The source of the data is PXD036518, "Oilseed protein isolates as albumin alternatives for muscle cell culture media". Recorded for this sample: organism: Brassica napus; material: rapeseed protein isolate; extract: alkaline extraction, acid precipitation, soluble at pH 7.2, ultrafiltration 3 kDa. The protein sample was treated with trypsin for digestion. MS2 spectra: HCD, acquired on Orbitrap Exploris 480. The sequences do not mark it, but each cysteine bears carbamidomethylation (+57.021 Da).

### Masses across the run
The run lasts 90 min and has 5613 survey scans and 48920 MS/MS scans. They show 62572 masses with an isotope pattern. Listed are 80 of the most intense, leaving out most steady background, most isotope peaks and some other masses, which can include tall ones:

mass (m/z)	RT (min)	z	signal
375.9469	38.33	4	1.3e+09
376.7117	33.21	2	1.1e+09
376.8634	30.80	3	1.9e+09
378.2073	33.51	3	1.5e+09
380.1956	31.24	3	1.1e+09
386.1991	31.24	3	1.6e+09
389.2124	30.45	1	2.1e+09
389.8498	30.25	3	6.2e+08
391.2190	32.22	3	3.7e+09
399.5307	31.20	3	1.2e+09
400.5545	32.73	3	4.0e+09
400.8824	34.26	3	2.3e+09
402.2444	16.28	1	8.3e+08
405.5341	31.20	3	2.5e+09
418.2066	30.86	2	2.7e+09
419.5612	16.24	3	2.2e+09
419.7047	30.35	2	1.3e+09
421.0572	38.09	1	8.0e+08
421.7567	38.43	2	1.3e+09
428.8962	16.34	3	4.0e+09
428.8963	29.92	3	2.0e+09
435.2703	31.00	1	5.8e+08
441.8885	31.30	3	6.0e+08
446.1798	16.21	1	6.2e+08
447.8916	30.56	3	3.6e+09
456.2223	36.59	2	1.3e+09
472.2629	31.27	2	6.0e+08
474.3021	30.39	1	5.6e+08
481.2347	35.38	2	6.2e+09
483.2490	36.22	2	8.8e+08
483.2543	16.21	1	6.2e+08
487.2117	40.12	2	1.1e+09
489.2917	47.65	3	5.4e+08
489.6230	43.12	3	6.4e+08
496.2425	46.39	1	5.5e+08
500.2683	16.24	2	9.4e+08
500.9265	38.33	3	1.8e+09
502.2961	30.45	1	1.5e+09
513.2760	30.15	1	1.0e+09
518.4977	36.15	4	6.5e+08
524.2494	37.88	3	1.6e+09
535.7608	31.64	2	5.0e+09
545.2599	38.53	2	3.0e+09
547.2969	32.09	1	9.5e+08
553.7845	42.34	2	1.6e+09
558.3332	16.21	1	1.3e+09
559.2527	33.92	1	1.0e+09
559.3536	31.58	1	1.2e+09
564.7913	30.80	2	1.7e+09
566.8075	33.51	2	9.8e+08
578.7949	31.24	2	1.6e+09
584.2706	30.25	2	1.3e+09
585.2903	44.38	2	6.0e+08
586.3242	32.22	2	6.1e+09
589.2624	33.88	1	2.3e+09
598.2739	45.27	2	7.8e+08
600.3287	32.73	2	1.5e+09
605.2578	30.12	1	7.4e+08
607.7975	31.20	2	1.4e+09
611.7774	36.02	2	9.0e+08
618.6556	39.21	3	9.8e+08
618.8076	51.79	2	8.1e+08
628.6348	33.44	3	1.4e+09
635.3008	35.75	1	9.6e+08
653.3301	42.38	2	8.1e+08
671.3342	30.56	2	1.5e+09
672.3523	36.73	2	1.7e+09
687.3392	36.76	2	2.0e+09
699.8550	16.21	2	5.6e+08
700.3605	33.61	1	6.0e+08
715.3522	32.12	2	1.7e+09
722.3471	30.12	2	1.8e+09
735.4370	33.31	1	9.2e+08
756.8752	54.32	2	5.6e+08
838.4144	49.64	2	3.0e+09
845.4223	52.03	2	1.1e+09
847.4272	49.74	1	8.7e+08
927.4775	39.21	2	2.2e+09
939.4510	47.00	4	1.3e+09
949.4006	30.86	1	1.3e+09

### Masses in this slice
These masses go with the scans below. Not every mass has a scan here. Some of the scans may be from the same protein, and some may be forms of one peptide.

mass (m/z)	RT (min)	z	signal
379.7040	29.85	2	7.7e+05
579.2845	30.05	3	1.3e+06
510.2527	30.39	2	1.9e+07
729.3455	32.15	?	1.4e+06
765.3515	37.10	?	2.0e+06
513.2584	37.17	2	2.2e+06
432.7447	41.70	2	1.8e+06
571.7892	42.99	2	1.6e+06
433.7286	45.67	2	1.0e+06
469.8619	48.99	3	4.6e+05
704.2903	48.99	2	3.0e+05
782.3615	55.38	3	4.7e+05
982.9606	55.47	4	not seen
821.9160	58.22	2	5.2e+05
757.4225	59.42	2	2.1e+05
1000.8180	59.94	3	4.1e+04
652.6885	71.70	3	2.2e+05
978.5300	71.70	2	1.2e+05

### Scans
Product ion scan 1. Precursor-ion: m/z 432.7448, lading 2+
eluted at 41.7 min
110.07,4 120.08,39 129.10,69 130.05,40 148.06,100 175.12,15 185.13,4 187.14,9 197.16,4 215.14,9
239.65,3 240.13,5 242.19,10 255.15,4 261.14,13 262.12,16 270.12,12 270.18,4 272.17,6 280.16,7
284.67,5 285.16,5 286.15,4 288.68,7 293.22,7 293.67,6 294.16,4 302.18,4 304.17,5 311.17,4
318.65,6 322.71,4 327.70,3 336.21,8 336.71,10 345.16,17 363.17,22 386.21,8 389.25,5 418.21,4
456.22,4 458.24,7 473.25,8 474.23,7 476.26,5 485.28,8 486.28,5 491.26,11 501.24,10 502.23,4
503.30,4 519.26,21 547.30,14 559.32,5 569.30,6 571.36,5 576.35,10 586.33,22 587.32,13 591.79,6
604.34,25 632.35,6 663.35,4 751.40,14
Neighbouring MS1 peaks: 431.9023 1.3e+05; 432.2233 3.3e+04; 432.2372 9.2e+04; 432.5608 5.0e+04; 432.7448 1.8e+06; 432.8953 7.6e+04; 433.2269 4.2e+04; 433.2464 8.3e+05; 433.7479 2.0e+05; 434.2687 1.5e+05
Ions assigned:
120.08  immonium F
130.05  y(1)-18
148.06  y(1)
261.14  y(2)
293.67  b(6)-18(2+)
294.16  b(6)-17(2+)
473.25  b(5)-18
474.23  b(5)-17
491.26  b(5)
576.35  a(6)
586.33  b(6)-18
587.32  b(6)-17
604.34  b(6)
Interpretation: FKGTGLLE
Match confidence: tentative, 40%
Alternatives: other, tentative, 60%

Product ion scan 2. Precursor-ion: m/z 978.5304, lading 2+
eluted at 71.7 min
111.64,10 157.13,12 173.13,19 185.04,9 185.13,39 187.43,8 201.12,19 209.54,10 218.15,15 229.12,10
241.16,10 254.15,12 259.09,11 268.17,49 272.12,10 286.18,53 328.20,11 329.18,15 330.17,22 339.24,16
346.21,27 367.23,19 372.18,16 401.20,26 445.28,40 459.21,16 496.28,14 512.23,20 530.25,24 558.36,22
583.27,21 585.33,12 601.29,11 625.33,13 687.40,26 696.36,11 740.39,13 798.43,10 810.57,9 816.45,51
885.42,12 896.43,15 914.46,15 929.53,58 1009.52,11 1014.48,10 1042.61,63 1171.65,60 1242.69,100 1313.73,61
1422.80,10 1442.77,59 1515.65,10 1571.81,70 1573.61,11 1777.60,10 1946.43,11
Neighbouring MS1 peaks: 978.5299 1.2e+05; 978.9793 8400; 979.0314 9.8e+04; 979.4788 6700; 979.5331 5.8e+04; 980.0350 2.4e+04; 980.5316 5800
Ions assigned:
157.13  a(2)
185.13  b(2)
201.12  y(2)-17
218.15  y(2)
229.12  int. VE
259.09  int. EE
268.17  b(3)-18
272.12  int. EAA
286.18  b(3)
328.20  y(3)-18
329.18  y(3)-17
330.17  int. TVE
346.21  y(3)
367.23  b(4)-18
372.18  int. IEE
401.20  int. ATVE
445.28  y(4)
459.21  int. TVEE
496.28  b(5)-18
558.36  y(5)
625.33  b(6)-18
687.40  y(6)
696.36  b(7)-18
798.43  y(7)-18
816.45  y(7)
896.43  b(9)-18
929.53  y(8)
1009.52  b(10)-18
1042.61  y(9)
1171.65  y(10)
1242.69  y(11)
1313.73  y(12)
1442.77  y(13)
1571.81  y(14)
Interpretation: IATVEEAAELIEELVQAK
Match confidence: confident, 99%

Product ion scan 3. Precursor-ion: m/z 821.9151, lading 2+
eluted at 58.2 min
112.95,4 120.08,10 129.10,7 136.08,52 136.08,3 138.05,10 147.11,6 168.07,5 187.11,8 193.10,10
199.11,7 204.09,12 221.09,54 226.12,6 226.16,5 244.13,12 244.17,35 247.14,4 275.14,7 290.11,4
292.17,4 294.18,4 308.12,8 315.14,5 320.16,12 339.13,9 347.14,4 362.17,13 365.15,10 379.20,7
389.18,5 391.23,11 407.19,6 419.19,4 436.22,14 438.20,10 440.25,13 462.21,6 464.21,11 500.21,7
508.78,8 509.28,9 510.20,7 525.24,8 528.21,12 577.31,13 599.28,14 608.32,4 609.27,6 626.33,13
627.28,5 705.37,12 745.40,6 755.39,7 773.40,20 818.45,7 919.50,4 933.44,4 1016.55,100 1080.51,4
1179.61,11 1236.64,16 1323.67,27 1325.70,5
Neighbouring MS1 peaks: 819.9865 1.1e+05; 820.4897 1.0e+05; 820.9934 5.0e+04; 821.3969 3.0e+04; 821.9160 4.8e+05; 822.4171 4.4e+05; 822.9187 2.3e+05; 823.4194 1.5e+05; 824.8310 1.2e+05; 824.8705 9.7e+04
Ions assigned:
120.08  immonium F
129.10  y(1)-18
136.08  immonium Y
147.11  y(1)
187.11  int. VS
193.10  a(2)
199.11  int. PT
221.09  b(2)
226.12  int. GVS-18
226.16  y(2)-18
244.13  int. GVS
244.17  y(2)
290.11  int. SGY-18
292.17  a(3)
308.12  int. SGY
315.14  int. QW
320.16  b(3)
362.17  int. YPT
379.20  a(4)
389.18  b(4)-18
391.23  y(3)
407.19  b(4)
419.19  int. GYPT
436.22  a(5)
440.25  int. PTIQ
462.21  int. QWF
464.21  b(5)
508.78  y(8)(2+)
509.28  y(8)(2+) 13C
577.31  y(4)
599.28  a(6)
609.27  b(6)-18
626.33  int. PTIQW
627.28  b(6)
705.37  y(5)
773.40  int. PTIQWF
818.45  y(6)
919.50  y(7)
1016.55  y(8)
1179.61  y(9)
1236.64  y(10)
1323.67  y(11)
Interpretation: YGVSGYPTIQWFPK
Match confidence: confident, 99%

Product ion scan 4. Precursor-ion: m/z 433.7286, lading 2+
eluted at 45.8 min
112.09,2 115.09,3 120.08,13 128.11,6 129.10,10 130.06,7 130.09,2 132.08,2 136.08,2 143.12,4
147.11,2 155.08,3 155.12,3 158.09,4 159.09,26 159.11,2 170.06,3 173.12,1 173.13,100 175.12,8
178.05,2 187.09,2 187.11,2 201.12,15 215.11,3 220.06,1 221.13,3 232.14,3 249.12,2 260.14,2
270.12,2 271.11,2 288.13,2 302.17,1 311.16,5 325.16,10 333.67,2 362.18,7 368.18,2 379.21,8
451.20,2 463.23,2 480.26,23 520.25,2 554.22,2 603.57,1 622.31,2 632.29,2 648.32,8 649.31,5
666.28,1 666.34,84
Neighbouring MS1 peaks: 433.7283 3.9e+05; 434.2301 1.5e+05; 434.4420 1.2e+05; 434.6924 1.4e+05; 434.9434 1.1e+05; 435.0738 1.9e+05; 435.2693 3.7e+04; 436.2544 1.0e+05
Ions assigned:
112.09  immonium R-17
120.08  immonium F
158.09  y(1)-17
159.09  immonium W
173.13  a(2)
175.12  y(1)
201.12  b(2)
215.11  y(2)-17
221.13  int. TF-28
232.14  y(2)
249.12  int. TF
260.14  int. WT-28
270.12  int. WT-18
288.13  int. WT
325.16  y(5)-17(2+)
333.67  y(5)(2+)
362.18  y(3)-17
379.21  y(3)
463.23  y(4)-17
480.26  y(4)
648.32  y(5)-18
649.31  y(5)-17
666.34  y(5)
Interpretation: TVWTFGR
Match confidence: fairly confident, 95%

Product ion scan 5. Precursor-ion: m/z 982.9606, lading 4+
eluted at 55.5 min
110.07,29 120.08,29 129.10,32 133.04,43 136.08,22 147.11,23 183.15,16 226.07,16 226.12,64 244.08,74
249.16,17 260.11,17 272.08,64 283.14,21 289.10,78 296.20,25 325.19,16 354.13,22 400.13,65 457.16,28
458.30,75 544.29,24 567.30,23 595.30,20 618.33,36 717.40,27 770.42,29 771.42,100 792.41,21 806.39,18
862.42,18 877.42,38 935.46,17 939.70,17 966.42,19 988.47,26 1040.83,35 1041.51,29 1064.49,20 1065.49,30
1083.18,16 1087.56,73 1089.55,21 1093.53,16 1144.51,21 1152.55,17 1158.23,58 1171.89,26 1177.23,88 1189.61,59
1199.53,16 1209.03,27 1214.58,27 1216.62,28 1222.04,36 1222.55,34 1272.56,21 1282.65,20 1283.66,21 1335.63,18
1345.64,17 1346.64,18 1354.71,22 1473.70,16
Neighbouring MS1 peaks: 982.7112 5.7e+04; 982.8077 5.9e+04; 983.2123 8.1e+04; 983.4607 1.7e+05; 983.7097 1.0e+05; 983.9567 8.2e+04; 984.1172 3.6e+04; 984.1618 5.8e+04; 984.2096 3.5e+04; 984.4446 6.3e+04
Ions assigned: nothing assigned
Interpretation: no peptide assigned

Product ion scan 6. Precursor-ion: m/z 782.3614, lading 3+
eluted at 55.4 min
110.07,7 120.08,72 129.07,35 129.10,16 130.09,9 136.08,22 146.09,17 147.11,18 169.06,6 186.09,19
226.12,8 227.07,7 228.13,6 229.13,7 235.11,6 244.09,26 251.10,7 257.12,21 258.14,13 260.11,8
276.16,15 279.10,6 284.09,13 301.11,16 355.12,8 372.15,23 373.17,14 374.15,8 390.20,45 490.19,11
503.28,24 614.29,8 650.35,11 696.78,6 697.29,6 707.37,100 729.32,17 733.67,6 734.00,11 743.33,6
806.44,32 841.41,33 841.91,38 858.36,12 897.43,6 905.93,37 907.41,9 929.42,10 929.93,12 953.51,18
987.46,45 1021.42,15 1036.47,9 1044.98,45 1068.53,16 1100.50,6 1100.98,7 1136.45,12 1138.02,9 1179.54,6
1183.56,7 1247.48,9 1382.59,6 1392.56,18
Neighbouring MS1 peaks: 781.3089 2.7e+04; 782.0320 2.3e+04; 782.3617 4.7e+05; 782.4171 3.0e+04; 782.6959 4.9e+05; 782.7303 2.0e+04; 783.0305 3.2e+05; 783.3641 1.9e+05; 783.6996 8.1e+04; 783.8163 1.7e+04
Ions assigned:
120.08  immonium F
129.07  b(2)
129.10  y(1)-18
130.09  y(1)-17
136.08  immonium Y
147.11  y(1)
186.09  int. GQ
228.13  int. IN
229.13  a(3)
244.09  int. QD
251.10  int. DY-28
257.12  b(3)
258.14  y(2)-18
276.16  y(2)
279.10  int. DY
301.11  int. GQD
355.12  b(4)-17
372.15  b(4)
373.17  y(3)-17
390.20  y(3)
503.28  y(4)
650.35  y(5)
696.78  b(13)(2+)
697.29  b(13)(2+) 13C
707.37  y(6)
806.44  y(7)
841.41  y(15)(2+)
841.91  y(15)(2+) 13C
905.93  y(16)(2+)
953.51  y(8)
987.46  y(17)(2+)
1036.47  y(18)-17(2+)
1044.98  y(18)(2+)
1068.53  y(9)
1100.50  y(19)-17(2+)
1183.56  y(10)
1392.56  b(13)
Interpretation: AGQDYEGGRDLDDFVGFINEK
Match confidence: confident, 99%

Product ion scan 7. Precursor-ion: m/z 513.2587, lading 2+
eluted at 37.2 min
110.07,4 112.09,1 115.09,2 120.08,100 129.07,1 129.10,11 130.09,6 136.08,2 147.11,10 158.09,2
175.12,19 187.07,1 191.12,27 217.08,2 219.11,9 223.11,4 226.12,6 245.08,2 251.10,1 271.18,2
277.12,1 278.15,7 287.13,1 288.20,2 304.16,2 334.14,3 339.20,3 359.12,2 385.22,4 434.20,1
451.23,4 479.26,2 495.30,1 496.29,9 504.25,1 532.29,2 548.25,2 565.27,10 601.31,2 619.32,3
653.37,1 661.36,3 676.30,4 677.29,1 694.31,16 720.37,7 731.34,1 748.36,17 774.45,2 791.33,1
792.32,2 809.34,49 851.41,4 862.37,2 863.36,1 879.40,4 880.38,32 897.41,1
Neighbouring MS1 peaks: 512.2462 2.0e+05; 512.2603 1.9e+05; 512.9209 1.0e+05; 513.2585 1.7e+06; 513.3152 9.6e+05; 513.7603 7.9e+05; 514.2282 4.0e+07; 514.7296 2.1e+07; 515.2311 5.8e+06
Ions assigned:
112.09  immonium R-17
120.08  immonium F
129.10  y(1)-18
130.09  y(1)-17
147.11  y(1)
278.15  y(2)
385.22  b(3)
504.25  prec-18(2+)
532.29  b(4)
601.31  b(5)-18
619.32  b(5)
720.37  a(6)
748.36  b(6)
851.41  a(7)
879.40  b(7)
Interpretation: RLDFSEMK
Match confidence: confident, 98%
Apparently also in the isolation window: FADENFER [z=2] - y(1) 175.12, b(2) 219.11, y(2) 304.16, b(3) 334.14, y(3) 451.23, y(4) 565.27, y(5) 694.31, y(6) 809.34, y(7) 880.38

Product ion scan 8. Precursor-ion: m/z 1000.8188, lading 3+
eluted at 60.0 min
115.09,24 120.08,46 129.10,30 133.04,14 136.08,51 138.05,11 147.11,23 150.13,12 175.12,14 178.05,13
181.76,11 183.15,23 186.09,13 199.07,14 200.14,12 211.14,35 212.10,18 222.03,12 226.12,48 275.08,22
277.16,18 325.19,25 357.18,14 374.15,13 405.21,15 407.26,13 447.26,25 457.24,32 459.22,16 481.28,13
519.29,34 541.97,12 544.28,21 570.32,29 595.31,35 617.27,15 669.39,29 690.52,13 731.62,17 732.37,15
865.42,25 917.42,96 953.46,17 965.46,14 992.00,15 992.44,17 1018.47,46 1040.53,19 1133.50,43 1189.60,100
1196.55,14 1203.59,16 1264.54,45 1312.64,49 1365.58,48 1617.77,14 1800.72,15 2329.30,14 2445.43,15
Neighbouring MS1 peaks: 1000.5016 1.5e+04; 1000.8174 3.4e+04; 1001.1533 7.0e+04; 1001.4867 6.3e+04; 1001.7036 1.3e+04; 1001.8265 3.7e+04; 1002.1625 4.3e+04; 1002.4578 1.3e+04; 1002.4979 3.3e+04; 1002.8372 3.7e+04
Ions assigned:
129.10  y(1)-18
147.11  y(1)
200.14  y(2)-18
447.26  y(5)
457.24  b(6)
459.22  y(9)(2+)
570.32  b(7)
669.39  b(8)
917.42  y(9)
1018.47  y(10)
1133.50  y(11)
1264.54  y(12)
1312.64  b(14)
1365.58  y(13)
Interpretation: AGASAVLVADNVDEPLITMDTPEEDAASAK
Match confidence: fairly confident, 90%

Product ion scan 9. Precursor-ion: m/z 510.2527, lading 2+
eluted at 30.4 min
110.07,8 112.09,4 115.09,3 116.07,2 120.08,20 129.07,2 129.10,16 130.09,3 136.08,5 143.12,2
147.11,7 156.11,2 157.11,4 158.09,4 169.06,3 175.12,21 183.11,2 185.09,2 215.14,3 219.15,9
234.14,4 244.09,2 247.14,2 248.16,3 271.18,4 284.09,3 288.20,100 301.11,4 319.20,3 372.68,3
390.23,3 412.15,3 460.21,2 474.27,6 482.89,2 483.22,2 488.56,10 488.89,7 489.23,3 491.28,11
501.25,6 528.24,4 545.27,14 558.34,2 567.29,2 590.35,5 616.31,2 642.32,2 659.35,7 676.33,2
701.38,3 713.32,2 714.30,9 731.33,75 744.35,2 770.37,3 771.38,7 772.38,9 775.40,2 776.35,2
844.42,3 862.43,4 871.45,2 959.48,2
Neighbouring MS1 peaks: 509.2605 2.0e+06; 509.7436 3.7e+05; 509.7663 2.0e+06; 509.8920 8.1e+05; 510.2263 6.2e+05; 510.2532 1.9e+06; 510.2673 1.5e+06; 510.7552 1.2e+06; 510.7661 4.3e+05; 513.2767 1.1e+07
Ions assigned:
129.10  y(1)-18
130.09  y(1)-17
147.11  y(1)
169.06  b(2)-18
248.16  y(2)
284.09  b(3)-18
319.20  y(3)
390.23  y(4)
412.15  b(4)-18
491.28  y(5)
590.35  y(6)
701.38  y(7)-17
Interpretation: EGDQVTAATK
Match confidence: fairly confident, 90%

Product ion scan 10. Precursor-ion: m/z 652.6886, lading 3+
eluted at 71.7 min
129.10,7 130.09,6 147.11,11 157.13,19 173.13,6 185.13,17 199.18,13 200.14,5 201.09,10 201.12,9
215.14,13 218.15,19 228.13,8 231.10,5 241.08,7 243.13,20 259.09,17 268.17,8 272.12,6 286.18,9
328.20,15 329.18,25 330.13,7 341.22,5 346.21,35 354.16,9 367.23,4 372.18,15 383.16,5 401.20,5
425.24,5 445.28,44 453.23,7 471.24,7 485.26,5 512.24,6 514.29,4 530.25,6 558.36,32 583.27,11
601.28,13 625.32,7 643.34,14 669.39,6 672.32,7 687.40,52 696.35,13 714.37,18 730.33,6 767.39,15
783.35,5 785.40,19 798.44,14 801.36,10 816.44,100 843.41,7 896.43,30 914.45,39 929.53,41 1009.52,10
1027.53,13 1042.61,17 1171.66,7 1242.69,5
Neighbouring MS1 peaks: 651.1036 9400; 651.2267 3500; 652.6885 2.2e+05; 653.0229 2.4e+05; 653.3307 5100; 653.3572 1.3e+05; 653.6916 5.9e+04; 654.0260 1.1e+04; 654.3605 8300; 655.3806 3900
The same neutral mass as scan 2, in a different charge state and at about the same time. Recurring here: that scan's y(4), y(5), y(6), y(7), y(8), y(9), y(10) and y(11).
Ions assigned:
129.10  y(1)-18
130.09  y(1)-17
147.11  y(1)
157.13  a(2)
185.13  b(2)
200.14  y(2)-18
201.09  int. EA
201.12  y(2)-17
215.14  int. EL-28
218.15  y(2)
228.13  int. VQ
231.10  int. EE-28
241.08  int. EE-18
243.13  int. EL
259.09  int. EE
268.17  b(3)-18
272.12  int. EAA
286.18  b(3)
328.20  y(3)-18
329.18  y(3)-17
330.13  int. EEA
341.22  int. LVQ
346.21  y(3)
354.16  int. IEE-18
367.23  b(4)-18
372.18  int. IEE
401.20  int. ATVE
445.28  y(4)
471.24  int. EELV
485.26  int. ELIE
514.29  b(5)
558.36  y(5)
625.32  b(6)-18
669.39  y(6)-18
687.40  y(6)
696.35  b(7)-18
714.37  b(7)
767.39  b(8)-18
785.40  b(8)
798.44  y(7)-18
816.44  y(7)
896.43  b(9)-18
914.45  b(9)
929.53  y(8)
1009.52  b(10)-18
1027.53  b(10)
1042.61  y(9)
1171.66  y(10)
1242.69  y(11)
Interpretation: IATVEEAAELIEELVQAK
Match confidence: confident, 99%

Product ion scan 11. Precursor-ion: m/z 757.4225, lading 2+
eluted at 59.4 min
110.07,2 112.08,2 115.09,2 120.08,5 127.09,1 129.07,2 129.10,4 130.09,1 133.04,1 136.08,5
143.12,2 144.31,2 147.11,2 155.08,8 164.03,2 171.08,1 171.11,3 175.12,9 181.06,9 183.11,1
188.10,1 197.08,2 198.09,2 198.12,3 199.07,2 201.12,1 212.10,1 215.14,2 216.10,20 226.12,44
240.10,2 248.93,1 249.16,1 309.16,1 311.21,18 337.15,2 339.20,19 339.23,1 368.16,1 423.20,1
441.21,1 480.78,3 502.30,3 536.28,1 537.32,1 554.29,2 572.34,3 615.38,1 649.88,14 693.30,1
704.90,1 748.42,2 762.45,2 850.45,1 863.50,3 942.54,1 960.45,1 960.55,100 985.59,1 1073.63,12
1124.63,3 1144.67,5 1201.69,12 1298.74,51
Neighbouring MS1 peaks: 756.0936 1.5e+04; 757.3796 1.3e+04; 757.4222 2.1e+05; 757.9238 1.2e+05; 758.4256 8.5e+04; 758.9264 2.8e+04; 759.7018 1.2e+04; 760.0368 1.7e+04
Ions assigned:
120.08  immonium F
127.09  int. PG-28
129.07  int. GA
155.08  int. PG
175.12  y(1)
188.10  a(2)
198.09  b(2)-18
198.12  int. QP-28
199.07  b(2)-17
216.10  b(2)
226.12  int. QP
339.20  int. PGAL
423.20  b(5)-18
441.21  b(5)
480.78  y(8)(2+)
502.30  y(4)
536.28  b(6)-18
537.32  y(9)(2+)
554.29  b(6)
572.34  int. PTFLL
615.38  y(5)
649.88  y(12)(2+)
704.90  y(13)-18(2+)
748.42  prec-18(2+)
762.45  y(6)
863.50  y(7)
942.54  y(8)-18
960.55  y(8)
1073.63  y(9)
1144.67  y(10)
1201.69  y(11)
1298.74  y(12)
Interpretation: SQPGALPTFLLVDR
Match confidence: confident, 99%

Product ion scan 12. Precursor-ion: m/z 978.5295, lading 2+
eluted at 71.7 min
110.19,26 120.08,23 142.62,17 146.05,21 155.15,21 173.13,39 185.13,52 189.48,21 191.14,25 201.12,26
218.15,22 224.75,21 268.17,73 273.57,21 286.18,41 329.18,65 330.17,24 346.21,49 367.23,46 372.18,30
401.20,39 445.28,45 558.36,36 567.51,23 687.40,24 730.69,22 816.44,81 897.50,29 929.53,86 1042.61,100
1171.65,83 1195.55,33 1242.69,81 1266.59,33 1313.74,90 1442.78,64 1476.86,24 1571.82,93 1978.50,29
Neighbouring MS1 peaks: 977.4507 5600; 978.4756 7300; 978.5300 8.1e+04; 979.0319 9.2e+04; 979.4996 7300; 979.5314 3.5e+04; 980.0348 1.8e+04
The same neutral mass as scan 10, at another charge and at about the same time. The peaks in common include scan 10's y(4), y(5), y(6), y(7), y(8), y(9), y(10) and y(11).
Ions assigned:
185.13  b(2)
201.12  y(2)-17
218.15  y(2)
268.17  b(3)-18
286.18  b(3)
329.18  y(3)-17
330.17  int. TVE
346.21  y(3)
367.23  b(4)-18
372.18  int. IEE
401.20  int. ATVE
445.28  y(4)
558.36  y(5)
687.40  y(6)
816.44  y(7)
929.53  y(8)
1042.61  y(9)
1171.65  y(10)
1242.69  y(11)
1313.74  y(12)
1442.78  y(13)
1571.82  y(14)
Interpretation: IATVEEAAELIEELVQAK
Match confidence: confident, 99%

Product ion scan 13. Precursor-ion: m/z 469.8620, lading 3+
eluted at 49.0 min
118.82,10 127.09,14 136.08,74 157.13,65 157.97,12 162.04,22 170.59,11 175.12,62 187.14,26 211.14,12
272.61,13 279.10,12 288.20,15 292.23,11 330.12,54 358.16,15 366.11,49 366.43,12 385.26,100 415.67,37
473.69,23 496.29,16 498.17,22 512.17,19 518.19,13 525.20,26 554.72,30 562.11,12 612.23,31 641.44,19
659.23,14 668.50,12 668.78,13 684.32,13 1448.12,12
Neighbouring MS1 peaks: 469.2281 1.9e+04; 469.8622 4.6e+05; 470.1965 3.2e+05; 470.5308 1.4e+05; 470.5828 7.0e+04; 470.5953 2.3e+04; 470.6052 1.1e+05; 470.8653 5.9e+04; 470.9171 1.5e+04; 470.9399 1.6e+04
Ions assigned:
136.08  immonium Y
157.13  a(2)
175.12  y(1)
211.14  int. PL
279.10  int. DY
288.20  y(2)
358.16  y(5)(2+)
385.26  y(3)
415.67  y(6)(2+)
554.72  y(8)(2+)
612.23  y(9)(2+)
668.78  y(10)(2+)
Interpretation: ALDYDDYEPLR with a calcium ion in place of two protons (+37.947 Da) (unlocalised)
Match confidence: fairly confident, 90%

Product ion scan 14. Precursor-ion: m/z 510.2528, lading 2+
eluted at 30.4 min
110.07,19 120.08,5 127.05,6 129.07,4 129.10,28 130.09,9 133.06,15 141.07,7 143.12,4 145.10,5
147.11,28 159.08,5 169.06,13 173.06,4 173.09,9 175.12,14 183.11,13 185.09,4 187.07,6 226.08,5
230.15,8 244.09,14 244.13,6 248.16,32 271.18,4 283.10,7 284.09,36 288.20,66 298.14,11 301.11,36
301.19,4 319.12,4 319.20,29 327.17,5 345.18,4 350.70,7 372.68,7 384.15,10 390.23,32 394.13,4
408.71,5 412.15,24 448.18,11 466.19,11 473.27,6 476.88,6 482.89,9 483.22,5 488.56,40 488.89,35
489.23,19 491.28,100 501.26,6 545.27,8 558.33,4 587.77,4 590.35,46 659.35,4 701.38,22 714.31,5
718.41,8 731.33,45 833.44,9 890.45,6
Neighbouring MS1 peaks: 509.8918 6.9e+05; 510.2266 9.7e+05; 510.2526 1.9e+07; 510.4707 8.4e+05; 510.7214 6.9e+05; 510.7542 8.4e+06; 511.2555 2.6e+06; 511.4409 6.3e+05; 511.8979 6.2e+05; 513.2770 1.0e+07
Same precursor as scan 9 and at about the same time. The peaks in common include scan 9's y(1), y(2), y(3), y(4), y(5) and y(6).
Ions assigned:
129.10  y(1)-18
130.09  y(1)-17
145.10  int. TA-28
147.11  y(1)
159.08  a(2)
169.06  b(2)-18
173.06  int. GD
173.09  int. TA
187.07  b(2)
230.15  y(2)-18
244.09  int. DQ
244.13  int. TAA
248.16  y(2)
284.09  b(3)-18
301.11  int. GDQ
301.19  y(3)-18
319.20  y(3)
345.18  int. TAAT
350.70  y(7)-18(2+)
390.23  y(4)
408.71  y(8)-17(2+)
412.15  b(4)-18
473.27  y(5)-18
491.28  y(5)
590.35  y(6)
701.38  y(7)-17
718.41  y(7)
833.44  y(8)
890.45  y(9)
Interpretation: EGDQVTAATK
Match confidence: confident, 99%

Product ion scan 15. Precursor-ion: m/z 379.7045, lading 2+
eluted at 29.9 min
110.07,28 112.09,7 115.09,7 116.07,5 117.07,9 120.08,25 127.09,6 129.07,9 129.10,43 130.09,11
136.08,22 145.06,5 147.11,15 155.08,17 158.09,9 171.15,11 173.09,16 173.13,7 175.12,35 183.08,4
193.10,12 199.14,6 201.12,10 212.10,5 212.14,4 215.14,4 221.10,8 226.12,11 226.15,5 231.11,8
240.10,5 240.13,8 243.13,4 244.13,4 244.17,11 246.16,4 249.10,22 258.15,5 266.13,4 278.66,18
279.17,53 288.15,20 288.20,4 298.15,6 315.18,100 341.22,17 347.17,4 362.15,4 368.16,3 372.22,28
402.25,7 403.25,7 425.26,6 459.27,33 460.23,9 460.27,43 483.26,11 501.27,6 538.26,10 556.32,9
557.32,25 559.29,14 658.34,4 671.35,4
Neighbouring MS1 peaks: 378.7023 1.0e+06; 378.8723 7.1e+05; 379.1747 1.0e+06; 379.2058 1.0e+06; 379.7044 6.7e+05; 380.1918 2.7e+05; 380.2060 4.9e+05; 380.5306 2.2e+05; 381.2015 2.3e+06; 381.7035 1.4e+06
Ions assigned:
117.07  a(2)
129.10  y(1)-18
130.09  y(1)-17
145.06  b(2)
147.11  y(1)
240.13  b(3)-18
258.15  b(3)
372.22  y(3)
483.26  y(4)-18
501.27  y(4)
Interpretation: GSLEPQK
Match confidence: tentative, 50%
Alternatives: other, tentative, 50%

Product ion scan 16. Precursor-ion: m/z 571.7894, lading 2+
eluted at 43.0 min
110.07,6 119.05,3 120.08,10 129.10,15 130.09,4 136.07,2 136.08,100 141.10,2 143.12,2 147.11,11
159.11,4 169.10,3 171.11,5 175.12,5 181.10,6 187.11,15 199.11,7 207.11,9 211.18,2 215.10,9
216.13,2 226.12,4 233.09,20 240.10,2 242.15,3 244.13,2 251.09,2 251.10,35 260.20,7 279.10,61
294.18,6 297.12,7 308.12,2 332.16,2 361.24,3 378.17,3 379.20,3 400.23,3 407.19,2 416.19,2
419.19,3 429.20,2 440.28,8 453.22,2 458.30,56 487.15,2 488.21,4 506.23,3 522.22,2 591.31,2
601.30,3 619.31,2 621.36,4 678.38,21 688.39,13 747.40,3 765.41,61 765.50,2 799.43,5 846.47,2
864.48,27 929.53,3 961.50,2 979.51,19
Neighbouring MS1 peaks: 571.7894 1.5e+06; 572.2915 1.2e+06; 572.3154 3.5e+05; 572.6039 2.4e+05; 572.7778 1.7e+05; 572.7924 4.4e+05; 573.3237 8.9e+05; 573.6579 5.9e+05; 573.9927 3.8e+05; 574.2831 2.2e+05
Ions assigned:
129.10  y(1)-18
130.09  y(1)-17
136.08  immonium Y
147.11  y(1)
159.11  int. VS-28
169.10  int. VS-18
171.11  int. PT-28
181.10  int. PT-18
187.11  int. VS
199.11  int. PT
215.10  int. DV
226.12  int. VSG-18
244.13  int. VSG
251.10  a(2)
260.20  y(2)
279.10  b(2)
308.12  int. SGY
361.24  y(3)
378.17  b(3)
407.19  int. VSGY
419.19  int. GYPT
440.28  y(4)-18
458.30  y(4)
522.22  b(5)
621.36  y(5)
678.38  y(6)
747.40  y(7)-18
765.41  y(7)
846.47  y(8)-18
864.48  y(8)
961.50  y(9)-18
979.51  y(9)
Interpretation: YDVSGYPTIK
Match confidence: confident, 99%

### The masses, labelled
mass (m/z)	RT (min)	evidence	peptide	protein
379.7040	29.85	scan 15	GSLEPQK (uncertain)	protein disulfide-isomerase (A0A816VDE0), if the peptide is right
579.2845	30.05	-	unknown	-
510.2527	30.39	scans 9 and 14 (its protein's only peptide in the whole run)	EGDQVTAATK	Acyl carrier protein (A0A078E790) (rests on one peptide)
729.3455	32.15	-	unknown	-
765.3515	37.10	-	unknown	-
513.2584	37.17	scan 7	RLDFSEMK	Lactoylglutathione lyase (A0A816S8G0)
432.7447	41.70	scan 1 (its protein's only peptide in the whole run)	FKGTGLLE (only a guess)	Sulfotransferase domain-containing protein (A0ABQ8CSI6), if the peptide is right (rests on one peptide)
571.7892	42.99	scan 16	YDVSGYPTIK	a variant or close relative of protein disulfide-isomerase (A0A816VDE0)
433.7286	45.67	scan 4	TVWTFGR	Lactoylglutathione lyase (A0A816S8G0)
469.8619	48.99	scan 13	ALDYDDYEPLR + a calcium ion in place of two protons (+37.947 Da) (site open)	a variant or close relative of BnaC04g15710D protein (A0A078FTS7)
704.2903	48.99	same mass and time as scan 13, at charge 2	ALDYDDYEPLR plus a calcium ion in place of two protons (+37.947 Da), site not determined	a variant or close relative of BnaC04g15710D protein (A0A078FTS7)
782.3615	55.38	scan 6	AGQDYEGGRDLDDFVGFINEK	protein disulfide-isomerase (A0A816VDE0)
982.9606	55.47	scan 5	unknown	-
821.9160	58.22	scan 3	YGVSGYPTIQWFPK	protein disulfide-isomerase (A0A816VDE0)
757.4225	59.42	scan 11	SQPGALPTFLLVDR	hypothetical protein (A0A816NPK8)
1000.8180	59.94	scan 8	AGASAVLVADNVDEPLITMDTPEEDAASAK	hypothetical protein (A0A816NPK8)
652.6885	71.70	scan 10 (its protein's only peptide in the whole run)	IATVEEAAELIEELVQAK	ACL1.A2 (rests on one peptide)
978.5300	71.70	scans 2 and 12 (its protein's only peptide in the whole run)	IATVEEAAELIEELVQAK	ACL1.A2 (rests on one peptide)

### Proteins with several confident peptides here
- Scans 3, 6 and 16: 3 peptides of protein disulfide-isomerase (DARMORV10_A03P25980.1, A0A816VDE0) or of its close relatives. Scan 15 may belong here too.
- Scans 4 and 7: 2 peptides of Lactoylglutathione lyase (DARMORV10_A06P05180.1, A0A816S8G0). These scans cover residues 108-115 and 137-143 of its 265 residues.
- Scans 8 and 11: 2 peptides of hypothetical protein (DARMORV10_A09P10480.1, A0A816NPK8). These scans cover residues 83-96 and 112-141 of its 625 residues.